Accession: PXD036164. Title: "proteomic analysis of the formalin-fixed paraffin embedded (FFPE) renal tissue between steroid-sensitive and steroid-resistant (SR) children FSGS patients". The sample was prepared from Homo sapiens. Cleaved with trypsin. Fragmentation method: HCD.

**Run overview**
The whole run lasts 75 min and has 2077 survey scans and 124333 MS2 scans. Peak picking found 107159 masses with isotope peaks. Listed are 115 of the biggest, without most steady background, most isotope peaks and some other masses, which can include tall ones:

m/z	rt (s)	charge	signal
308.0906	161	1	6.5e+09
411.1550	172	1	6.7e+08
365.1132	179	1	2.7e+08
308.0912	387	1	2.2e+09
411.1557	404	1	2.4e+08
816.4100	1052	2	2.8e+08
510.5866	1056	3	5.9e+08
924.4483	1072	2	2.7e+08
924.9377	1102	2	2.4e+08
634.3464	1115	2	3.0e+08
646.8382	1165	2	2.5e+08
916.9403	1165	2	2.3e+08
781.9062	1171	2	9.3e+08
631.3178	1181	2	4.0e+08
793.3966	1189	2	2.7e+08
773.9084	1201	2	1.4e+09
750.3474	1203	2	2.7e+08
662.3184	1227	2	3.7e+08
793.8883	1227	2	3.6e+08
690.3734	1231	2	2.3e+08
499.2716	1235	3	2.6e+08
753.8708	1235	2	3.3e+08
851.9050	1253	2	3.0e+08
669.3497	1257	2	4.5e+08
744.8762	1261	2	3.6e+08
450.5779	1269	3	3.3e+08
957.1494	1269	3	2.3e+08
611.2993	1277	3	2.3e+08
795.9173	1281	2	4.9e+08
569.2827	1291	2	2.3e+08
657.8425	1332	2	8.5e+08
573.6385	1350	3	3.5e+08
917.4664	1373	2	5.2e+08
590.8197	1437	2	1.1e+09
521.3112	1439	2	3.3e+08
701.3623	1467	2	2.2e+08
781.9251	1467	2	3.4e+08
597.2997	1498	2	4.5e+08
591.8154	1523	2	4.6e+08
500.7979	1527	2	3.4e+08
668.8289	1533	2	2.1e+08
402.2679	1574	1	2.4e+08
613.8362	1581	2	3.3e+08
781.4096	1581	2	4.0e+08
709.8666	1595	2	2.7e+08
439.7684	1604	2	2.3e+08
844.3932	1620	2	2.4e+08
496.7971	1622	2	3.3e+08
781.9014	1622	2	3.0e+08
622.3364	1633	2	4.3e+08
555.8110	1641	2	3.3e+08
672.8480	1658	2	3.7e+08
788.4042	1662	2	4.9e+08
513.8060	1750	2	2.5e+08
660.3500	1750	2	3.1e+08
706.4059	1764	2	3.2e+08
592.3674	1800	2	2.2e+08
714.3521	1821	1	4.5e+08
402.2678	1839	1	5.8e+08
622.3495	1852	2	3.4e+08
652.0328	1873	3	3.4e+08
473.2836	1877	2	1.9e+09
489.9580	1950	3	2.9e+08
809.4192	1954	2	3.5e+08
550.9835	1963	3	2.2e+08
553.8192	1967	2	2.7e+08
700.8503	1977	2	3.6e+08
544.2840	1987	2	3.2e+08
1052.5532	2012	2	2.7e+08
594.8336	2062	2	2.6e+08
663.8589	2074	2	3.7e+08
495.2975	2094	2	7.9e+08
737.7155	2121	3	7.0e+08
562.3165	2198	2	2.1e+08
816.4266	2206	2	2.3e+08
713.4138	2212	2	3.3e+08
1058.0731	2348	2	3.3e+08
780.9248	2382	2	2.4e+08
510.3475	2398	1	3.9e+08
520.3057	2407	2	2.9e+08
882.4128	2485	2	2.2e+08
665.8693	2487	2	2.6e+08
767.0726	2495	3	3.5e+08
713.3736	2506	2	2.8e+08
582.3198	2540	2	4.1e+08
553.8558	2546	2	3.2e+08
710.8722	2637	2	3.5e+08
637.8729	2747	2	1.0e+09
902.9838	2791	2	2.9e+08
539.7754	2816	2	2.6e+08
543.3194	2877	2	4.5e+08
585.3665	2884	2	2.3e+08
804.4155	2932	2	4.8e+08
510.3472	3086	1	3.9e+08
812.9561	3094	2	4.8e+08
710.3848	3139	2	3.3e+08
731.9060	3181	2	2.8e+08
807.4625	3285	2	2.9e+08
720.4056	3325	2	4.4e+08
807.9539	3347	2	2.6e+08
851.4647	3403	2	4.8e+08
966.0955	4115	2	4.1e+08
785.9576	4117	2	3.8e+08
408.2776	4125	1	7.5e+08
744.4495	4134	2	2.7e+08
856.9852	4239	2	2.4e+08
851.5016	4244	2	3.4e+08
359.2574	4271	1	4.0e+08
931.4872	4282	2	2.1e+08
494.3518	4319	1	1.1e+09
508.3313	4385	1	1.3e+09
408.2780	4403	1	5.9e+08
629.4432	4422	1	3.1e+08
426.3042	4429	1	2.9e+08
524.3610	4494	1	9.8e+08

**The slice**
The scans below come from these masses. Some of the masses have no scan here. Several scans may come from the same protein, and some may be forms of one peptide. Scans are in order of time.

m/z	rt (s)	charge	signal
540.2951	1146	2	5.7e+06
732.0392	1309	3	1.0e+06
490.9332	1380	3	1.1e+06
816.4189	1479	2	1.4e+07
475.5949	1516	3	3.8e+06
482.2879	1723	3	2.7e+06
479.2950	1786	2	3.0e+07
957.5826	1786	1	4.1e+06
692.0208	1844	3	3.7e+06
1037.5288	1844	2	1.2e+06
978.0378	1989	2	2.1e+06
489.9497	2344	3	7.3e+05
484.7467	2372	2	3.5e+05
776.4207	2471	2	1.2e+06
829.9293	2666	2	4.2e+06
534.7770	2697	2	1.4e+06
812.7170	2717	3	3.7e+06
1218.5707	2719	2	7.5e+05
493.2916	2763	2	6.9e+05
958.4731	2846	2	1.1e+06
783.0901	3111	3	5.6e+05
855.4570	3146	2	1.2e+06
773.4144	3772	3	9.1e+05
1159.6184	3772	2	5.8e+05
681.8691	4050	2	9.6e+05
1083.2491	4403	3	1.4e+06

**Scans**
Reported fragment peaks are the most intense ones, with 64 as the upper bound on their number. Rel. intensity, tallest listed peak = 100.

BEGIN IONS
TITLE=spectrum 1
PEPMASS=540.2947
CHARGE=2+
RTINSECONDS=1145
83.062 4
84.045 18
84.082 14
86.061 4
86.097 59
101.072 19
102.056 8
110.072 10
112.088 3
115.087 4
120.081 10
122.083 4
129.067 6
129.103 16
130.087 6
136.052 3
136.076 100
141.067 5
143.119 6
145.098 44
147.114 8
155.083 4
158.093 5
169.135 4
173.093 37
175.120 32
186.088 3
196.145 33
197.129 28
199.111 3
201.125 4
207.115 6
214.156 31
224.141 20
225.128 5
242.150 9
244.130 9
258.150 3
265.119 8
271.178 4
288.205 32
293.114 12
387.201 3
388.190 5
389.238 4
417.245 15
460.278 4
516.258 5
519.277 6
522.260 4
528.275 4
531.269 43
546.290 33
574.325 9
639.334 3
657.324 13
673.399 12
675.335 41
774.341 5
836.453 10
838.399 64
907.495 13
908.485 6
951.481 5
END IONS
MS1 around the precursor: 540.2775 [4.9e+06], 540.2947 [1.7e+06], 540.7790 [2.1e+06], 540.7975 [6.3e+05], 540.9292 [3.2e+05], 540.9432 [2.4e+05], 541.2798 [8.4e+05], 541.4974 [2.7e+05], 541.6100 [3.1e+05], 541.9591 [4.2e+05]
Suggested sequence: TAAYVNAIEK [confident, 99%]
Peaks accounted for:
84.045	E-H2O immonium
84.082	K-NH3 immonium
86.097	L/I immonium
102.056	E immonium
129.103	y1-H2O
130.087	y1-NH3
136.076	Y immonium
145.098	a2
147.114	y1
155.083	b2-H2O
173.093	b2
244.130	b3
258.150	y2-H2O
389.238	y3
460.278	y4
574.325	y5
673.399	y6
836.453	y7
907.495	y8
Likely also present: QLYEEEIR/2 at m/z 540.28, with y1 175.120, b2 242.150, y2 288.205, y3 417.245, y4 546.290, y5 675.335, y6 838.399, y7 951.481

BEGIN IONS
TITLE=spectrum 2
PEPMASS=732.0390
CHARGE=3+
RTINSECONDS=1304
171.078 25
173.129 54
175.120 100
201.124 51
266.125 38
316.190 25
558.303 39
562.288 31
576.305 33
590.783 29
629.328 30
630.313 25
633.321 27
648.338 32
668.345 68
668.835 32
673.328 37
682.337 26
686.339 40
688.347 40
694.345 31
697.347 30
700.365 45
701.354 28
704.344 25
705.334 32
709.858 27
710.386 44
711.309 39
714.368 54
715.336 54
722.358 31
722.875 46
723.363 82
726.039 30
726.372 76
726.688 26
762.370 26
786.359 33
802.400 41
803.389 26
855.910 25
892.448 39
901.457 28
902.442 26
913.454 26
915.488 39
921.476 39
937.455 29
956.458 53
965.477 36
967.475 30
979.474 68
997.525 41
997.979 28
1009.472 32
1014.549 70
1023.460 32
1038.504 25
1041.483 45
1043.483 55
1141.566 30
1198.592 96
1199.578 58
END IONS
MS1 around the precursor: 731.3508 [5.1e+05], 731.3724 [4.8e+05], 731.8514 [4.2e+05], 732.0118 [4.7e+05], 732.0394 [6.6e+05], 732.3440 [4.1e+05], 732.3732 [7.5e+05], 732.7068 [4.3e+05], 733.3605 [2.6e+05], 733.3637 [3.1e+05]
Suggested sequence: ISGASEK[+14.0157]DIVHSGLAYTM[+15.9949]ER [doubtful, 25%]; or ISGASE[+14.0157]KDIVHSGLAYTM[+15.9949]ER [doubtful, 5%]; or ISGASEKD[+14.0157]IVHSGLAYTM[+15.9949]ER [doubtful, 5%]; or something unlisted [leaning, 65%]
Peaks accounted for (best match):
173.129	a2
175.120	y1
201.124	b2
576.305	b11^2
590.783	y10^2
648.338	b13^2
688.347	y12-NH3^2
694.345	y19^3
726.039	parent-H2O^3
726.372	parent-NH3^3
786.359	y6
802.400	b8
915.488	b9
937.455	b18-NH3^2
956.458	y8
997.525	b10-NH3
1014.549	b10
1043.483	y9

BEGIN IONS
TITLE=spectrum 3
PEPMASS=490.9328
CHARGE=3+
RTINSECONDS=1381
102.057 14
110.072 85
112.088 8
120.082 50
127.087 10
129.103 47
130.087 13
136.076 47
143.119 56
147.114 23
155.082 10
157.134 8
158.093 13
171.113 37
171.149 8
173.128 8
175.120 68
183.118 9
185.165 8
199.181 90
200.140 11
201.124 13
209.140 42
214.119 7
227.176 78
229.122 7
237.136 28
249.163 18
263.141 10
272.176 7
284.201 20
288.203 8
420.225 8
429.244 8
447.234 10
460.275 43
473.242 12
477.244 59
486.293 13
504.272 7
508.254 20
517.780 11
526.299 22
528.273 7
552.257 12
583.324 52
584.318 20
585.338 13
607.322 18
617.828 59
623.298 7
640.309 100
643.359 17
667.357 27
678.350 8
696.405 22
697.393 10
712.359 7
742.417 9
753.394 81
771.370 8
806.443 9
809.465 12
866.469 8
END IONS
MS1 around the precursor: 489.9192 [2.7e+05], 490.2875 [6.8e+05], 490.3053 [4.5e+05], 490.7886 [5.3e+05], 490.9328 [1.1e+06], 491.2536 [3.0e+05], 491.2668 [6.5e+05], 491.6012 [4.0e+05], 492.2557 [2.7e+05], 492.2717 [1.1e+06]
Suggested sequence: HVAEDLGK[+14.0157]VFGER [fairly confident, 85%]; or something unlisted [doubtful, 15%]
Peaks accounted for:
102.057	E immonium
110.072	H immonium
112.088	R-NH3 immonium
120.082	F immonium
158.093	y1-NH3
175.120	y1
209.140	a2
237.136	b2
460.275	y8^2
508.254	y4
517.780	y9^2
584.318	b11^2
607.322	y5
617.828	y11^2
667.357	y12^2
806.443	y7

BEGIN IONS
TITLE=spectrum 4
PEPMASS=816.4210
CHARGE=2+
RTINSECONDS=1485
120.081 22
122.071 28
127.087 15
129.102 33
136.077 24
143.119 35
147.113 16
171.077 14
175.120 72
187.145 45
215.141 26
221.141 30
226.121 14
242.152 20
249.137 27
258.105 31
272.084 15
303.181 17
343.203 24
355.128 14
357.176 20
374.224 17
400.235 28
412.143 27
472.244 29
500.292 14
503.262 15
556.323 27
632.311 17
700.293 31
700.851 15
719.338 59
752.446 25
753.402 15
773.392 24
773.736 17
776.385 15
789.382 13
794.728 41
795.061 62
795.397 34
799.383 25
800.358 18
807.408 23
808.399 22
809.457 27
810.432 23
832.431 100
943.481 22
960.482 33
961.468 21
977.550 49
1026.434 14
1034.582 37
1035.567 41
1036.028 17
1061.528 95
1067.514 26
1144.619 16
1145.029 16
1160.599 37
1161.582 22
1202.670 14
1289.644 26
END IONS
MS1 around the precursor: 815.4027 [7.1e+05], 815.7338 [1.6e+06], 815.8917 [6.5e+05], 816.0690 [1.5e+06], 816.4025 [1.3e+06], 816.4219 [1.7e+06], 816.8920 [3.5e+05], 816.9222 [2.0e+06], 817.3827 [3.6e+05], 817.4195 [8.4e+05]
Suggested sequence: TLQEVTQLSQ[+0.9840]EAQR [confident, 99%]
Peaks accounted for:
175.120	y1
187.145	a2
215.141	b2
303.181	y2
343.203	b3
472.244	b4
503.262	y4
632.311	y5
719.338	y6
807.408	parent-H2O^2
832.431	y7
960.482	y8
1061.528	y9
1160.599	y10
1289.644	y11

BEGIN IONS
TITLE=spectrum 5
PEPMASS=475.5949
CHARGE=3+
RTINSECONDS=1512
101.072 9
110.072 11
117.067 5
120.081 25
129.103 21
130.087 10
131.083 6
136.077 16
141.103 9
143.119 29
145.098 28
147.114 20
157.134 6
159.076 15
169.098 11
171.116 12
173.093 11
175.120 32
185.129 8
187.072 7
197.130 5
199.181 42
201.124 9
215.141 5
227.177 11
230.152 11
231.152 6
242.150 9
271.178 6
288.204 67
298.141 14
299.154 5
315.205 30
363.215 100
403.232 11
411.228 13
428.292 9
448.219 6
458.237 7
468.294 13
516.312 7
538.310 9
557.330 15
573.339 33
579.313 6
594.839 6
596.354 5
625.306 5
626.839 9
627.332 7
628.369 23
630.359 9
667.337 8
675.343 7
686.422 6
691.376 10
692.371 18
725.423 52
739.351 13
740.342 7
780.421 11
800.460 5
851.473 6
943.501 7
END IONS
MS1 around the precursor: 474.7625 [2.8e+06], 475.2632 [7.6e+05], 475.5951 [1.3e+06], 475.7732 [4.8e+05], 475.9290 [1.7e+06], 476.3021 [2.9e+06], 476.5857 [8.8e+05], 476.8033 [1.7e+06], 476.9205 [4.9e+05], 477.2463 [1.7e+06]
Suggested sequence: TAM[+15.9949]K[+14.0157]YNLGLDLR [fairly confident, 85%]; or something unlisted [doubtful, 15%]
Peaks accounted for:
136.077	Y immonium
145.098	a2
173.093	b2
175.120	y1
271.178	y2-NH3
288.204	y2
403.232	y3
448.219	int. YNLG
516.312	y4
573.339	y5
594.839	y10-CH4SO^2
625.306	b5
626.839	y10^2
686.422	y6
739.351	b6
800.460	y7

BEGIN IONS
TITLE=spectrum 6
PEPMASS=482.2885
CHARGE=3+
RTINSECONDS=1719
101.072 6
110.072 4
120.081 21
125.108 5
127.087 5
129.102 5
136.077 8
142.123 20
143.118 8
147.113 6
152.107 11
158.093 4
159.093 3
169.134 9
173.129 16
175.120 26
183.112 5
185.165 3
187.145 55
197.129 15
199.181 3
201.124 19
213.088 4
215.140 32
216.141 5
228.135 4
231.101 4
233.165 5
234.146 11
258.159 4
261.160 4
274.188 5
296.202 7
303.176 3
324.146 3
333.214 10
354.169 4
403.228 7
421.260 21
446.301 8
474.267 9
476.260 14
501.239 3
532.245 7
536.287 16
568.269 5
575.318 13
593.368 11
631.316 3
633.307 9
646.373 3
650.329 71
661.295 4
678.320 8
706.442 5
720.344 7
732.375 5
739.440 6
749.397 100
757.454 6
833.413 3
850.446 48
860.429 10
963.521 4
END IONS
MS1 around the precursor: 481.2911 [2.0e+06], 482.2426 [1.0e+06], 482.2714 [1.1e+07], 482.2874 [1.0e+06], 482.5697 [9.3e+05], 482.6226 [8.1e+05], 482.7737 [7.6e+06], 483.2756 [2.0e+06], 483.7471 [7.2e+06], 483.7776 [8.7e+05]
Suggested sequence: TILK[+14.0157]DATLTALDR [leaning, 70%]; or TILKD[+14.0157]ATLTALDR [doubtful, 15%]; or something unlisted [doubtful, 15%]
Peaks accounted for (best match):
158.093	y1-NH3
175.120	y1
187.145	a2
197.129	b2-H2O
215.140	b2
403.228	y3
474.267	y4
575.318	y5
739.440	b7-H2O
757.454	b7

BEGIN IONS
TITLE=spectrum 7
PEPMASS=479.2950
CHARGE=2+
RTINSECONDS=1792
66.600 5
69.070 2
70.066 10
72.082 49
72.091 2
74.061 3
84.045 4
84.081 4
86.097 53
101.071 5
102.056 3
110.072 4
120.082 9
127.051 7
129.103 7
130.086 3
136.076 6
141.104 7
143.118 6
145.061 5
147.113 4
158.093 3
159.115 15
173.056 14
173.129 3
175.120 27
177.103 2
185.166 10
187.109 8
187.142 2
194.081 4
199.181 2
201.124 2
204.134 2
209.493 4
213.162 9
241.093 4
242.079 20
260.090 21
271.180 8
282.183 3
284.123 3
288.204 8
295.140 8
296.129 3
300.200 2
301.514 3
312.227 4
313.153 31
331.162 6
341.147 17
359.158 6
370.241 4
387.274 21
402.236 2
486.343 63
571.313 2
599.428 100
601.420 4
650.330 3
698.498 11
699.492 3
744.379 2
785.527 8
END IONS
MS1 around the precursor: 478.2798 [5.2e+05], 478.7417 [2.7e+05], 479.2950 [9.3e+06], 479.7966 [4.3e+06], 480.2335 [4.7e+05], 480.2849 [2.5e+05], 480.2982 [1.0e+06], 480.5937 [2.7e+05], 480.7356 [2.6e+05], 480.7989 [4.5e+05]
Suggested sequence: GDSVIVVLR [confident, 99%]
Peaks accounted for:
72.082	V immonium
86.097	L/I immonium
145.061	a2
158.093	y1-NH3
159.115	int. SV-CO
173.056	b2
175.120	y1
185.166	int. VI-CO
187.109	int. SV
213.162	int. VI
242.079	b3-H2O
260.090	b3
271.180	y2-NH3
288.204	y2
331.162	a4
341.147	b4-H2O
359.158	b4
387.274	y3
486.343	y4
571.313	b6
599.428	y5
698.498	y6
785.527	y7

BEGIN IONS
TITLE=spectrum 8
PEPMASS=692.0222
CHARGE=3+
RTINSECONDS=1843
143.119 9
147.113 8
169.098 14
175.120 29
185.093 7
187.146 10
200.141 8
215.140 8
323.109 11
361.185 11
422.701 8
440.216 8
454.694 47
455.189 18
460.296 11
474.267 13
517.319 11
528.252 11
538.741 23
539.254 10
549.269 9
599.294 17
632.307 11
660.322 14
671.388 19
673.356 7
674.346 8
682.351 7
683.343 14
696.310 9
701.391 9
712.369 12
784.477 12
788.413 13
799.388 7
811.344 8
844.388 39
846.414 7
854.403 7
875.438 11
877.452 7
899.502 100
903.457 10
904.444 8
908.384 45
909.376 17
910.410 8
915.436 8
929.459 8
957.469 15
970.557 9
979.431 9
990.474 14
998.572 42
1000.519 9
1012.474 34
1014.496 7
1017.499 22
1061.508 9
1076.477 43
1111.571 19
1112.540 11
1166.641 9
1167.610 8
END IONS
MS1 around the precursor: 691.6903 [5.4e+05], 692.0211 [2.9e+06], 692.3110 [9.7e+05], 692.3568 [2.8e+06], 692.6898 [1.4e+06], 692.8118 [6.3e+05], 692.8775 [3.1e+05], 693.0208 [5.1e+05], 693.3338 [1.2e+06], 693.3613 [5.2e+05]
Suggested sequence: K[+14.0157]GFIGPGIDVPAPDM[+15.9949]STGER [fairly confident, 90%]
Peaks accounted for:
169.098	int. PA
175.120	y1
200.141	b2
361.185	y3
454.694	y8^2
460.296	b4
517.319	b5
538.741	y10^2
549.269	y5
632.307	y6-CH4SO
671.388	b7
696.310	y6
784.477	b8
811.344	y7
844.388	y8-CH4SO
899.502	b9
908.384	y8
929.459	y18-NH3^2
957.469	y19-H2O^2
979.431	y9
998.572	b10
1012.474	y10-CH4SO
1076.477	y10

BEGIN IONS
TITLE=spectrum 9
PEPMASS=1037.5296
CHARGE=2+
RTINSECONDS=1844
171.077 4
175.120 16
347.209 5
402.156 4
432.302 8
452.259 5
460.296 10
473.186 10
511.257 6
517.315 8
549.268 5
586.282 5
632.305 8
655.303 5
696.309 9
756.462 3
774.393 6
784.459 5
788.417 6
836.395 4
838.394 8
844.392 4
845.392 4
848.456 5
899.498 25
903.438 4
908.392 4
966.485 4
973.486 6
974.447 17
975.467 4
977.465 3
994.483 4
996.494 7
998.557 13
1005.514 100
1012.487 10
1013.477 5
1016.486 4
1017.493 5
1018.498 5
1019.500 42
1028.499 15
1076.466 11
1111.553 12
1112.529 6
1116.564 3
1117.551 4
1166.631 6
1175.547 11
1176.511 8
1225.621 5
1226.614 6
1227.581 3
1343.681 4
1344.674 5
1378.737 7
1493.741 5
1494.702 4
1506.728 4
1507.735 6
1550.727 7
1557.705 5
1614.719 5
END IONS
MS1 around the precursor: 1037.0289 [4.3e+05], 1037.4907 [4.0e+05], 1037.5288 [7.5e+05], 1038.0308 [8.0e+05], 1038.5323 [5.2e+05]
Same neutral mass as scan 8, at another charge and at about the same time. Recurring here: that scan's b8, b9, b10, y1, y5, y6, y8 and y10.
Suggested sequence: K[+14.0157]GFIGPGIDVPAPDM[+15.9949]STGER [fairly confident, 85%]; or something unlisted [doubtful, 15%]
Peaks accounted for:
175.120	y1
347.209	b3
432.302	a4
460.296	b4
517.315	b5
549.268	y5
632.305	y6-CH4SO
696.309	y6
784.459	b8
899.498	b9
908.392	y8
998.557	b10
1028.499	parent-H2O^2
1076.466	y10
1175.547	y11
1378.737	b14
1507.735	b15-H2O
1557.705	y15
1614.719	y16

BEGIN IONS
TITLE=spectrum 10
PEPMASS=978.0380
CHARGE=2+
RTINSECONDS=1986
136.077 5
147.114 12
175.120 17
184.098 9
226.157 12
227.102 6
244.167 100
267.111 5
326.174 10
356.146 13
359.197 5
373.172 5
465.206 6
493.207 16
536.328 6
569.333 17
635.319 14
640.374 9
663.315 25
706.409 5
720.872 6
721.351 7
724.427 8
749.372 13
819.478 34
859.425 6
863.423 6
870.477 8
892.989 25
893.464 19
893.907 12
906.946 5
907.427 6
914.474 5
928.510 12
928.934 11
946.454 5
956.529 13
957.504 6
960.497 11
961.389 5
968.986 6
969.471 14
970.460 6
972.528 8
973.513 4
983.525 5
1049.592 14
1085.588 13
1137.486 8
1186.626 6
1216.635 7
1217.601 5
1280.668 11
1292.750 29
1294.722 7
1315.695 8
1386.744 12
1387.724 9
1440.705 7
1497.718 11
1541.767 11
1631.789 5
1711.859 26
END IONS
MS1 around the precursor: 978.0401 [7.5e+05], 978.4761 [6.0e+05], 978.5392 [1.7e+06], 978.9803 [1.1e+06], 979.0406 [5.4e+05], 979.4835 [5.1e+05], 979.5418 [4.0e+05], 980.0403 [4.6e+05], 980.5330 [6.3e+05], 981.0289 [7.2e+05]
Suggested sequence: MVAC[+57.0215]RAIGILSRFSAFR [fairly confident, 90%]
Peaks accounted for:
175.120	y1
859.425	b8
972.528	b9
983.525	y8
1085.588	b10

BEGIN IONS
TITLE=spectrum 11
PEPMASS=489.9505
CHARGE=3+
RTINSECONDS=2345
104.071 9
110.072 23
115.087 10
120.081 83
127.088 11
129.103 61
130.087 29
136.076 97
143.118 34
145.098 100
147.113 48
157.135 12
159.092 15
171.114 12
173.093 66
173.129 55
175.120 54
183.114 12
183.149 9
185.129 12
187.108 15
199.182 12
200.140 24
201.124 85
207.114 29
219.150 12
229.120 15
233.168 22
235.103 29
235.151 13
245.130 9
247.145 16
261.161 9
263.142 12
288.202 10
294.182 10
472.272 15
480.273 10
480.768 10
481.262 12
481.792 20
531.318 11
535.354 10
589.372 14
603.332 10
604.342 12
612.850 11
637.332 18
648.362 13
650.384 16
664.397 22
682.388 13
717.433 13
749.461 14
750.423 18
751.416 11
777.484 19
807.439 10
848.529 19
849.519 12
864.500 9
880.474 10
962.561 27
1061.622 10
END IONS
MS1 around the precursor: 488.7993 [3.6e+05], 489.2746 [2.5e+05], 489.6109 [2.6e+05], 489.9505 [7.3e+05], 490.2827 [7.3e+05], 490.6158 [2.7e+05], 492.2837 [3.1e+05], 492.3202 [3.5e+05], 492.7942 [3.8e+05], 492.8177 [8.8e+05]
Relative to scan 1, the neutral mass is about 388.25 Da heavier. The peaks in common include that scan's b2 and y1. Moved by the same mass: scan 1's y3 to 777.484 (y6 here), y4 to 848.529 (y7 here), y5 to 962.561 (y8 here).
Suggested sequence: TAAYVNAIEK[+14.0157]VFK [fairly confident, 85%]; or something unlisted [doubtful, 15%]
Peaks accounted for:
120.081	F immonium
129.103	y1-H2O
130.087	y1-NH3
136.076	Y immonium
145.098	a2
147.113	y1
157.135	int. AI-CO
173.093	b2
185.129	int. AI
219.150	int. VF-CO
247.145	int. VF
294.182	y2
481.792	y8^2
531.318	y9^2
535.354	y4
604.342	y10-NH3^2
612.850	y10^2
648.362	y11^2
664.397	y5
777.484	y6
848.529	y7
962.561	y8
1061.622	y9

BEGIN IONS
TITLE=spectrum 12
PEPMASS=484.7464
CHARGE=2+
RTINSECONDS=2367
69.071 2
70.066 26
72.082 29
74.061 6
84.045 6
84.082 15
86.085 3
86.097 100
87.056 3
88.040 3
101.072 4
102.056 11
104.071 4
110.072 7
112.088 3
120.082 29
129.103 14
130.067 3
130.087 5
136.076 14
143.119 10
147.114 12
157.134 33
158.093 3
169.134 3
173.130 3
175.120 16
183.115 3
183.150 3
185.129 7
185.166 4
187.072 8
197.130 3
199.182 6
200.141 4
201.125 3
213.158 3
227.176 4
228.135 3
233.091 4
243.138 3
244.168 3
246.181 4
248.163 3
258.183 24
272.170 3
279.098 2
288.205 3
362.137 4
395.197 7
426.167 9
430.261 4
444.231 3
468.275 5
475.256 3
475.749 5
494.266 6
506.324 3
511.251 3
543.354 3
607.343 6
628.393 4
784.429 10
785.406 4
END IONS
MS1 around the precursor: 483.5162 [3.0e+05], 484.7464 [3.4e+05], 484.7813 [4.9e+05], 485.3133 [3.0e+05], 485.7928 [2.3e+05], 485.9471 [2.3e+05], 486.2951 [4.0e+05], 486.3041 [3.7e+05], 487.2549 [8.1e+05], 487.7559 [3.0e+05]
Suggested sequence: [+27.9949]-FGELVM[+15.9949]TK [leaning, 70%]; or something unlisted [doubtful, 30%]
Peaks accounted for:
72.082	V immonium
74.061	T immonium
84.045	E-H2O immonium
84.082	K-NH3 immonium
86.097	L/I immonium
102.056	E immonium
120.082	F immonium
129.103	y1-H2O
130.087	y1-NH3
147.114	y1
233.091	b2
248.163	y2
362.137	b3
395.197	y3
494.266	y4
543.354	y5-CH4SO
607.343	y5

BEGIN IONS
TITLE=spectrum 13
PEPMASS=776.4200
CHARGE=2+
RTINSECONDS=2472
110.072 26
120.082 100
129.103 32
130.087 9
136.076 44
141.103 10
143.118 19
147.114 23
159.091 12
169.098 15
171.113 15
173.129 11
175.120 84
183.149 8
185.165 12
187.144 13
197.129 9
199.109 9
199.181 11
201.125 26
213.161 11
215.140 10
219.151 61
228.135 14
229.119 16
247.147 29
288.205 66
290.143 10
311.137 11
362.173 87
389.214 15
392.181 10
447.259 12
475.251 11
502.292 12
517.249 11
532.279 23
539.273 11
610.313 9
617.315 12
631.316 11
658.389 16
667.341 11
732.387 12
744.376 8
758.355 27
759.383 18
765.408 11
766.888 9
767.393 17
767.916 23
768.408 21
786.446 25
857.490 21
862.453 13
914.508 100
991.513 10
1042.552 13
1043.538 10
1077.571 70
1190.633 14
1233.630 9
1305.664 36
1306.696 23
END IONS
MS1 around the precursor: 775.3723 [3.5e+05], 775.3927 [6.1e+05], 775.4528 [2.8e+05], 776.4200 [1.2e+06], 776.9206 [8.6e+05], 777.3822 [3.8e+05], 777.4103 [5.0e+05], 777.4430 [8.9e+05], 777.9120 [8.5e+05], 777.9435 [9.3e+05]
Suggested sequence: FVDLYGAQK[+27.9949]IVDR [fairly confident, 90%]
Peaks accounted for:
120.082	F immonium
136.076	Y immonium
175.120	y1
185.165	int. IV-CO
201.125	int. DL-CO
213.161	int. IV
219.151	a2
229.119	int. DL
247.147	b2
290.143	y2
362.173	b3
389.214	y3
392.181	int. DLY
447.259	a4
475.251	b4
502.292	y4
517.249	b9-NH3^2
658.389	y5
767.393	parent-H2O^2
786.446	y6
857.490	y7
914.508	y8
1077.571	y9
1190.633	y10
1305.664	y11

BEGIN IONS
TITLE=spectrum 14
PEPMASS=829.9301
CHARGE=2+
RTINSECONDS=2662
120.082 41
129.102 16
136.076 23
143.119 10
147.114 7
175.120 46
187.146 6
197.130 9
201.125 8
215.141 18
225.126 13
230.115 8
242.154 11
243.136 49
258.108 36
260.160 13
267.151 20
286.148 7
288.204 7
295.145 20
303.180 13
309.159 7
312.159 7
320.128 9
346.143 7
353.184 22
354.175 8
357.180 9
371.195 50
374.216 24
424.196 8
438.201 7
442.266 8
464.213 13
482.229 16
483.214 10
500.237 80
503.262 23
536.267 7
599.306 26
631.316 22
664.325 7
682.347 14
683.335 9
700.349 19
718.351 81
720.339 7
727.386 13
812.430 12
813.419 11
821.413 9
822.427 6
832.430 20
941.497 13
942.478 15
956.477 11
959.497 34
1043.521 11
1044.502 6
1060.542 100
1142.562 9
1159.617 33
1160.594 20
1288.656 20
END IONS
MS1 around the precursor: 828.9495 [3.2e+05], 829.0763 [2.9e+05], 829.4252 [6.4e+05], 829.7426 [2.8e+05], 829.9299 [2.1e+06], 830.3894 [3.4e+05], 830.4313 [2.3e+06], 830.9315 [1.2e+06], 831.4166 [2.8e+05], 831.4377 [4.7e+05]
Relative to scan 4, this peptide measures about 27.02 Da heavier. The peaks in common include scan 4's y1, y2 and y4.
Suggested sequence: [+27.9949]-TLQEVTQLSQEAQR [leaning, 80%]; or T[+27.9949]LQEVTQLSQEAQR [doubtful, 5%]; or something unlisted [doubtful, 15%]
Peaks accounted for (best match):
175.120	y1
201.125	int. VT
215.141	a2
225.126	b2-H2O
230.115	int. TQ
243.136	b2
258.108	int. QE
303.180	y2
353.184	b3-H2O
357.180	int. QEV
371.195	b3
374.216	y3
442.266	int. VTQL
482.229	b4-H2O
483.214	b4-NH3
500.237	b4
503.262	y4
599.306	b5
631.316	y5
682.347	b6-H2O
683.335	b6-NH3
700.349	b6
718.351	y6
813.419	y7-H2O
821.413	parent-NH3^2
941.497	b8
942.478	y8-NH3
959.497	y8
1043.521	y9-NH3
1060.542	y9
1159.617	y10
1288.656	y11

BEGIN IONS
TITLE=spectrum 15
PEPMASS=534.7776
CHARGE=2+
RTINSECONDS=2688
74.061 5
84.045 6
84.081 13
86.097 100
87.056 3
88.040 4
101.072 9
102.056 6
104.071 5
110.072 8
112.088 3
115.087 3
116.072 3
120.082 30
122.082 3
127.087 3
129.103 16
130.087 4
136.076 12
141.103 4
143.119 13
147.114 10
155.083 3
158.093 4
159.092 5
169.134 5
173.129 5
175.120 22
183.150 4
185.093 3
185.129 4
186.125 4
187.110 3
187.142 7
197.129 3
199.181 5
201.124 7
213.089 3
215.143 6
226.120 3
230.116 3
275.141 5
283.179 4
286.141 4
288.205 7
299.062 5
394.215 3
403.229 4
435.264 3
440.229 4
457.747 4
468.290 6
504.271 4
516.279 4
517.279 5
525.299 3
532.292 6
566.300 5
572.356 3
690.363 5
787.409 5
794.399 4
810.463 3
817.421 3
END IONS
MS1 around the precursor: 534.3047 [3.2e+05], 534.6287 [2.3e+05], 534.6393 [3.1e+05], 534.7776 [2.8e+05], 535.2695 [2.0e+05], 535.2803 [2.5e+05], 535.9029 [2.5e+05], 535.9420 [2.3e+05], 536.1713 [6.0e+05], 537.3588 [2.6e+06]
Suggested sequence: [+27.9949]-FVDLYGAQK [doubtful, 35%]; or something unlisted [leaning, 65%]
Peaks accounted for:
84.045	Q-NH3 immonium
84.081	K-NH3 immonium
86.097	L/I immonium
88.040	D immonium
101.072	Q immonium
120.082	F immonium
129.103	y1-H2O
130.087	y1-NH3
136.076	Y immonium
147.114	y1
275.141	b2
403.229	y4
566.300	y5
794.399	y7

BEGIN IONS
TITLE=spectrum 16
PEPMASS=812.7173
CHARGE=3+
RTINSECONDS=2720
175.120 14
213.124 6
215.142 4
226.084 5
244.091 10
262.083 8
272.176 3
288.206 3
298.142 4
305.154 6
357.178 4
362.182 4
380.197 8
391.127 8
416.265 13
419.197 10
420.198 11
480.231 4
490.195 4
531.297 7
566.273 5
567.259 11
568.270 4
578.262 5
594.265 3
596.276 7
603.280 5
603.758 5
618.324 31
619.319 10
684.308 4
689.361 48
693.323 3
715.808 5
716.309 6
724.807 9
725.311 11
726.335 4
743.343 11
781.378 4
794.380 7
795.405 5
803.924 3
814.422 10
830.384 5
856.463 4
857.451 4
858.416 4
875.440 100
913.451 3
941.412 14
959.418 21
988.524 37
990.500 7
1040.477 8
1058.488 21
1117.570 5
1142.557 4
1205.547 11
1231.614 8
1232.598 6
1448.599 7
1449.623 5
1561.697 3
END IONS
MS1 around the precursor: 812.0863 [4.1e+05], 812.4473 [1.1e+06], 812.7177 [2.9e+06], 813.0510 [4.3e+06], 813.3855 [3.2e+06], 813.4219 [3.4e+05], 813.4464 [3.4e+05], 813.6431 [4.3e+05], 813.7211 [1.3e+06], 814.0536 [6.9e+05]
Suggested sequence: ELHSEFSEVM[+15.9949]NEIWASDQIR [confident, 99%]
Peaks accounted for:
175.120	y1
215.142	a2
288.206	y2
357.178	int. NEI
362.182	b3-H2O
380.197	b3
416.265	y3
531.297	y4
578.262	b5-H2O
594.265	b10-H2O^2
596.276	b5
618.324	y5
689.361	y6
715.808	b12-H2O^2
716.309	b12-H2O^2 iso1
724.807	b12^2
725.311	b12^2 iso1
743.343	b6
830.384	b7
858.416	y7-NH3
875.440	y7
941.412	b8-H2O
959.418	b8
988.524	y8
1040.477	b9-H2O
1058.488	b9
1117.570	y9
1231.614	y10
1448.599	b12
1561.697	b13

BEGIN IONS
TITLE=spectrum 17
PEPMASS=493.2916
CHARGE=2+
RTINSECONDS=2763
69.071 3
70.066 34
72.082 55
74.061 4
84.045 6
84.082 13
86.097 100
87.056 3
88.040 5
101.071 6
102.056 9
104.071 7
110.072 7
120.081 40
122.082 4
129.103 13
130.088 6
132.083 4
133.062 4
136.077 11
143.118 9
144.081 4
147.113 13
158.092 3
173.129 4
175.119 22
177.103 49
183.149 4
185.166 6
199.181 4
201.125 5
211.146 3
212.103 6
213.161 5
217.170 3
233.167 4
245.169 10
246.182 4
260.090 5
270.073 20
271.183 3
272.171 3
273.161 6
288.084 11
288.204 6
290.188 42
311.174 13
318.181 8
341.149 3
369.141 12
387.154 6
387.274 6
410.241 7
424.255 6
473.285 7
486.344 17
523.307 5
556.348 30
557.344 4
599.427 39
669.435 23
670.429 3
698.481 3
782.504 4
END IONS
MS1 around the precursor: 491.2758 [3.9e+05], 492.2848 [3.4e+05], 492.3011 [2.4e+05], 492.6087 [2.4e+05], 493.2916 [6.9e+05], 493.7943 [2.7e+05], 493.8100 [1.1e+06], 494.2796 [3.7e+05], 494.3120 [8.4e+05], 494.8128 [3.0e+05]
Against scan 7, the neutral mass is about 27.99 Da heavier. Recurring here: that scan's y1, y2, y3, y4 and y5. Moved by the same mass: that scan's b3 to 288.084, b4 to 387.154.
Suggested sequence: [+27.9949]-GDSVIVVLR [leaning, 80%]; or something unlisted [doubtful, 20%]
Peaks accounted for:
72.082	V immonium
86.097	L/I immonium
88.040	D immonium
158.092	y1-NH3
175.119	y1
260.090	a3
270.073	b3-H2O
288.084	b3
288.204	y2
369.141	b4-H2O
387.154	b4
387.274	y3
486.344	y4
599.427	y5

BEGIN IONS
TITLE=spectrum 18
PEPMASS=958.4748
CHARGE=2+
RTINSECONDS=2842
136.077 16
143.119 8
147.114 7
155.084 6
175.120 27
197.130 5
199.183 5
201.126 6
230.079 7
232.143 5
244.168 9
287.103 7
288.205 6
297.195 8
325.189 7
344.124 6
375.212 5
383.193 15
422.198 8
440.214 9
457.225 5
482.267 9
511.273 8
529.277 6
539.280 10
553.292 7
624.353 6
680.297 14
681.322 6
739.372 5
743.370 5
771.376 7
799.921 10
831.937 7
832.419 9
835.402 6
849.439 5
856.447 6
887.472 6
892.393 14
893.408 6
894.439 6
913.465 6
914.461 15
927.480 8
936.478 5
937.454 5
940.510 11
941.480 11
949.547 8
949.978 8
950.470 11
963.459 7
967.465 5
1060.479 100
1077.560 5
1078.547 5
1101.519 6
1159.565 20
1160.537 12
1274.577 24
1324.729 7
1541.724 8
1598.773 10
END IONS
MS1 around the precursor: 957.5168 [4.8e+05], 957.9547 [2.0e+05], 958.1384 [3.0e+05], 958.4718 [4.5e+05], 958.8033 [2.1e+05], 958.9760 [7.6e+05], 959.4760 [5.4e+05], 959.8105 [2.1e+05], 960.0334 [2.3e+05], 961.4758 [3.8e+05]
Suggested sequence: GFIGPGIDVPAPDMSTGER [fairly confident, 90%]
Peaks accounted for:
175.120	y1
325.189	int. IGPG
375.212	b4
383.193	int. PGID
482.267	int. PGIDV
511.273	b6-H2O
529.277	b6
624.353	b7-H2O
680.297	y6
739.372	b8-H2O
771.376	y15^2
856.447	b9
892.393	y8
1060.479	y10
1159.565	y11
1274.577	y12
1541.724	y15
1598.773	y16

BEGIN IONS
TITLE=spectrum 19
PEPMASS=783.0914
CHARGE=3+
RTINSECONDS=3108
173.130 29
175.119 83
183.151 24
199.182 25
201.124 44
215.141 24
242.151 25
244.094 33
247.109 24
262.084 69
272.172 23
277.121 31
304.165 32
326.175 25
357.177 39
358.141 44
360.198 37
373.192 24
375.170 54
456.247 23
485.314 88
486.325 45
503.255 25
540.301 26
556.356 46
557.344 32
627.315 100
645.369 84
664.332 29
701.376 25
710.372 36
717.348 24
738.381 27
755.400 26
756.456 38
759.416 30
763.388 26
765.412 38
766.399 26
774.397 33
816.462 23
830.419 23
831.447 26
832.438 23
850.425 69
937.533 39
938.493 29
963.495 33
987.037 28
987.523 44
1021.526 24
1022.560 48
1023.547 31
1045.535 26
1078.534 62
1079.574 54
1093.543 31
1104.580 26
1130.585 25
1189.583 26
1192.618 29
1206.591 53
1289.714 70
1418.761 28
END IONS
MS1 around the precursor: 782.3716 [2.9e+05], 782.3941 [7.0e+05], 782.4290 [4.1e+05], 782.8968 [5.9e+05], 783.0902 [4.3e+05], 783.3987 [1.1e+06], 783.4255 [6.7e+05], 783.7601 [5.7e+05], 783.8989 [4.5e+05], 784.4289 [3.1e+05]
Suggested sequence: [+57.0215]-M[+15.9949]GLVDQLVEPLGPGLKPPEER [leaning, 70%]; or something unlisted [doubtful, 30%]
Peaks accounted for:
175.119	y1
262.084	b2
304.165	y2
357.177	int. DQL
375.170	b3
456.247	int. LVDQ
540.301	y10^2
627.315	y5
645.369	y12^2
701.376	y13-NH3^2
738.381	y6-NH3
755.400	y6
759.416	y14^2
830.419	b7
987.037	y18^2
1022.560	y9
1078.534	b20-NH3^2
1079.574	y10
1289.714	y12
1418.761	y13

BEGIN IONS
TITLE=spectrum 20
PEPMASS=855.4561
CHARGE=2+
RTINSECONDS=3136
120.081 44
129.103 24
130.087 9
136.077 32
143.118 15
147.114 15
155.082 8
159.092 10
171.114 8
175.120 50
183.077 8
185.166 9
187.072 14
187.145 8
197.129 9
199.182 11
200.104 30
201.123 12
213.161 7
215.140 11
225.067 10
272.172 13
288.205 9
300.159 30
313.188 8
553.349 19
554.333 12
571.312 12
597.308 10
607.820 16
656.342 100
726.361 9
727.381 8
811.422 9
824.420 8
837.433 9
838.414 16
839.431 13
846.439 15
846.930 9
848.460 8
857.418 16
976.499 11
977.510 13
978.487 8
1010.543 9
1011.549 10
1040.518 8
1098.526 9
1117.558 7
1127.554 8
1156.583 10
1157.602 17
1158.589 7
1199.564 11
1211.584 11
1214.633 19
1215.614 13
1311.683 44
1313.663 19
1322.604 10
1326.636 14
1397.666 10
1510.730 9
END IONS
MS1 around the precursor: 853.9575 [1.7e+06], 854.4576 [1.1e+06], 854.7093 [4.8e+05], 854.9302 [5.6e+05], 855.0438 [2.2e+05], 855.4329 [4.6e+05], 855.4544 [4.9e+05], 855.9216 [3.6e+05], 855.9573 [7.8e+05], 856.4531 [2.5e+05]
Suggested sequence: Q[+0.9840]GIVPPGLTENELWR [leaning, 70%]; or something unlisted [doubtful, 30%]
Peaks accounted for:
159.092	W immonium
175.120	y1
187.072	b2
300.159	b3
607.820	y10^2
656.342	y11^2
846.439	parent-H2O^2
846.930	parent-NH3^2
976.499	b10-NH3
977.510	b10-NH3 iso1
1117.558	y9
1214.633	y10
1311.683	y11

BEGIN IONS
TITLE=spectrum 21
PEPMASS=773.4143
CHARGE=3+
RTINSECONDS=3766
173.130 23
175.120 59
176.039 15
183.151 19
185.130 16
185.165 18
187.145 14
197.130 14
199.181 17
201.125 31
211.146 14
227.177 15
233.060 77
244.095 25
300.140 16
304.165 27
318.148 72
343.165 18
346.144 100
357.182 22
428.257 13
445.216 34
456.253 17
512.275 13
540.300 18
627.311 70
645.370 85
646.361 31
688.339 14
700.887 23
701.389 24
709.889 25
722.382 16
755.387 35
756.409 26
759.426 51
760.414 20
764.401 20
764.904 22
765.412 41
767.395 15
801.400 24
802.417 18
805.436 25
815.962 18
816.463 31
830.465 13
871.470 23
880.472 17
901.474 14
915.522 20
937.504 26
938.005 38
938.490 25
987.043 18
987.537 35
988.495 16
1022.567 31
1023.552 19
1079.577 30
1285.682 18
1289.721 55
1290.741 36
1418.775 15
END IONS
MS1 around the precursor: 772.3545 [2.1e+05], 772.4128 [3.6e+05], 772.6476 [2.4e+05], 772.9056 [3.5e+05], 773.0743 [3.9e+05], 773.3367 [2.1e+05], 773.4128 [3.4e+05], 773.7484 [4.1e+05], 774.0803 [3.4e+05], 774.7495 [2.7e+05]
Suggested sequence: [+27.9949]-M[+15.9949]GLVDQLVEPLGPGLKPPEER [fairly confident, 90%]
Peaks accounted for:
175.120	y1
176.039	b1
183.151	int. PL-CO
211.146	int. PL
233.060	b2
244.095	int. DQ
304.165	y2
318.148	a3
343.165	int. VDQ
346.144	b3
445.216	b4
540.300	y10^2
627.311	y5
645.370	y12^2
700.887	y13-H2O^2
701.389	y13-NH3^2
709.889	y13^2
759.426	y14^2
767.395	parent-H2O^3
801.400	b7
815.962	y15^2
816.463	y15^2 iso1
871.470	y16-NH3^2
937.504	y17^2
938.005	y17^2 iso1
987.043	y18^2
987.537	y18^2 iso1
1022.567	y9
1079.577	y10
1289.721	y12
1418.775	y13

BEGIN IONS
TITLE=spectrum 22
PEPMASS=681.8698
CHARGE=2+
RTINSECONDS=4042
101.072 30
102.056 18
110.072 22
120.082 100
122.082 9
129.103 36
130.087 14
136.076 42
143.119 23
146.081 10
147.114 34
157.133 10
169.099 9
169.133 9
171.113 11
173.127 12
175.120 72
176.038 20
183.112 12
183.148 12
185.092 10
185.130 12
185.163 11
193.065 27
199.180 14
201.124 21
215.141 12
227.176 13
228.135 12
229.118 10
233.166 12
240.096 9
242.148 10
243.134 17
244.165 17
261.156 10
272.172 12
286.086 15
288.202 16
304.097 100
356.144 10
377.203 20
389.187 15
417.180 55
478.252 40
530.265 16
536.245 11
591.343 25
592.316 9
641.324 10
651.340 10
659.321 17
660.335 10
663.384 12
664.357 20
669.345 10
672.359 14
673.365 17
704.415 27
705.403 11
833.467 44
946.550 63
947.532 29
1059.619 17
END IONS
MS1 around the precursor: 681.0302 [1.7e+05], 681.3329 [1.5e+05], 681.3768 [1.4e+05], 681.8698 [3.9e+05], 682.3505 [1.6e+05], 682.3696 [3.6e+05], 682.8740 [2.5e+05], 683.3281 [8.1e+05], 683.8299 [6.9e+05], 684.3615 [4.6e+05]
Suggested sequence: [+27.9949]-M[+15.9949]QLLEIITTEK [fairly confident, 90%]
Peaks accounted for:
101.072	Q immonium
102.056	E immonium
129.103	y1-H2O
130.087	y1-NH3
147.114	y1
176.038	b1
240.096	b2-CH4SO
286.086	b2-H2O
304.097	b2
377.203	y3
389.187	a3
417.180	b3
478.252	y4
530.265	b4
591.343	y5
704.415	y6
833.467	y7
946.550	y8
1059.619	y9

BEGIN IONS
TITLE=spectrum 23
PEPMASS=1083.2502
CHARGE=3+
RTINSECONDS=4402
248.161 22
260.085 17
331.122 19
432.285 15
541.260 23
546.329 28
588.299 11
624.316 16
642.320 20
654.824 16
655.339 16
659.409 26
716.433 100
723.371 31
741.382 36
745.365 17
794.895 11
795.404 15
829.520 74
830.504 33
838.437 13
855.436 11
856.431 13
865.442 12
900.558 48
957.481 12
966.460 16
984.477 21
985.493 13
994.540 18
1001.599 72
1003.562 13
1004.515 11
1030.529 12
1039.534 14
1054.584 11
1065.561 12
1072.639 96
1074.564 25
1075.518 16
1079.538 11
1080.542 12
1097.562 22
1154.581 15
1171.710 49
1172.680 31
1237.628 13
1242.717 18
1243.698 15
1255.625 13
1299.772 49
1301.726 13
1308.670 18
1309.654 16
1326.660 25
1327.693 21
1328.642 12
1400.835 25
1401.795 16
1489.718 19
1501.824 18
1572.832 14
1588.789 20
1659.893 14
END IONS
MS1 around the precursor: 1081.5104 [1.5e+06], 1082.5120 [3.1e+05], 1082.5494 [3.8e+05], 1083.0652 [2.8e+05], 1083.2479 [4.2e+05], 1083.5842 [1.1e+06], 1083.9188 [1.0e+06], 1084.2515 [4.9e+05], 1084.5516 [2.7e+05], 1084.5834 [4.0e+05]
Suggested sequence: SGDAPLTVNELGTAYVSATTGAVATALGLNALTK [confident, 99%]
Peaks accounted for:
248.161	y2
260.085	b3
331.122	b4
432.285	y4
541.260	b6
546.329	y5
642.320	b7
659.409	y6
716.433	y7
723.371	b8-H2O
741.382	b8
829.520	y8
855.436	b9
900.558	y9
966.460	b10-H2O
984.477	b10
1001.599	y10
1072.639	y11
1079.538	b11-H2O
1080.542	b11-NH3
1097.562	b11
1154.581	b12
1171.710	y12
1237.628	b13-H2O
1255.625	b13
1299.772	y14
1308.670	b14-H2O
1309.654	b14-NH3
1326.660	b14
1400.835	y15
1401.795	y29-H2O^2
1489.718	b15
1588.789	b16

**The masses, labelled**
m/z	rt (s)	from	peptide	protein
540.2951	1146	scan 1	TAAYVNAIEK	GLUD1 (or a close relative)
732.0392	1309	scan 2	ISGASEK[+14.0157]DIVHSGLAYTM[+15.9949]ER (only a guess)	GLUD1, if the peptide is right
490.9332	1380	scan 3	HVAEDLGK[+14.0157]VFGER	HADHA
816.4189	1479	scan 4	TLQEVTQLSQ[+0.9840]EAQR	HADHA
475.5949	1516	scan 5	TAM[+15.9949]K[+14.0157]YNLGLDLR	GLUD1 (or a close relative)
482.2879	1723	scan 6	TILK[+14.0157]DATLTALDR (site uncertain)	HADHA
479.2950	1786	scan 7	GDSVIVVLR	SNRPD2
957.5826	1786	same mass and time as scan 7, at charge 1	GDSVIVVLR	SNRPD2
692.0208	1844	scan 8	K[+14.0157]GFIGPGIDVPAPDM[+15.9949]STGER	GLUD1
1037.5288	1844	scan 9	K[+14.0157]GFIGPGIDVPAPDM[+15.9949]STGER	GLUD1
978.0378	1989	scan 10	MVAC[+57.0215]RAIGILSRFSAFR	HADHA
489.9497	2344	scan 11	TAAYVNAIEK[+14.0157]VFK	GLUD1 (or a close relative)
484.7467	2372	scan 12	[+27.9949]-FGELVM[+15.9949]TK (uncertain)	HADHA, if the peptide is right
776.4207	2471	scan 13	FVDLYGAQK[+27.9949]IVDR	HADHA
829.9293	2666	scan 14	[+27.9949]-TLQEVTQLSQEAQR (site uncertain)	HADHA
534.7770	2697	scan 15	[+27.9949]-FVDLYGAQK (only a guess)	HADHA, if the peptide is right
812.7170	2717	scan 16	ELHSEFSEVM[+15.9949]NEIWASDQIR	HADHA
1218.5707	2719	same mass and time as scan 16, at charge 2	ELHSEFSEVM[+15.9949]NEIWASDQIR	HADHA
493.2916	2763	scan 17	[+27.9949]-GDSVIVVLR (uncertain)	SNRPD2, if the peptide is right
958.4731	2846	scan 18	GFIGPGIDVPAPDMSTGER	GLUD1
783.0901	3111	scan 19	[+57.0215]-M[+15.9949]GLVDQLVEPLGPGLKPPEER (uncertain)	HADHA, if the peptide is right
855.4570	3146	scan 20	Q[+0.9840]GIVPPGLTENELWR (uncertain)	SFXN1, if the peptide is right
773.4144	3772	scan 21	[+27.9949]-M[+15.9949]GLVDQLVEPLGPGLKPPEER	HADHA
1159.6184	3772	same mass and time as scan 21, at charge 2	[+27.9949]-M[+15.9949]GLVDQLVEPLGPGLKPPEER	HADHA
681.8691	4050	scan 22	[+27.9949]-M[+15.9949]QLLEIITTEK	HADHA
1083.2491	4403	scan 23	SGDAPLTVNELGTAYVSATTGAVATALGLNALTK	SFXN1

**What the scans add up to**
- Scans 1, 5, 8, 9, 11 and 18: 5 peptides of Glutamate dehydrogenase 1, mitochondrial (GLUD1, P00367). These scans cover residues 212-231 and 524-548 of its 558 residues. 3 of the peptides could also come from a close relative. Scan 2 may belong here too.
- Scans 3, 4, 6, 10, 13, 14, 16, 21 and 22: 8 peptides of Trifunctional enzyme subunit alpha, mitochondrial (HADHA, P40939). These scans cover residues 1-17, 67-86, 112-125, 215-235, 387-399, 506-516, 598-610 and 720-732 of its 763 residues. Scans 12, 15 and 19 may belong here too.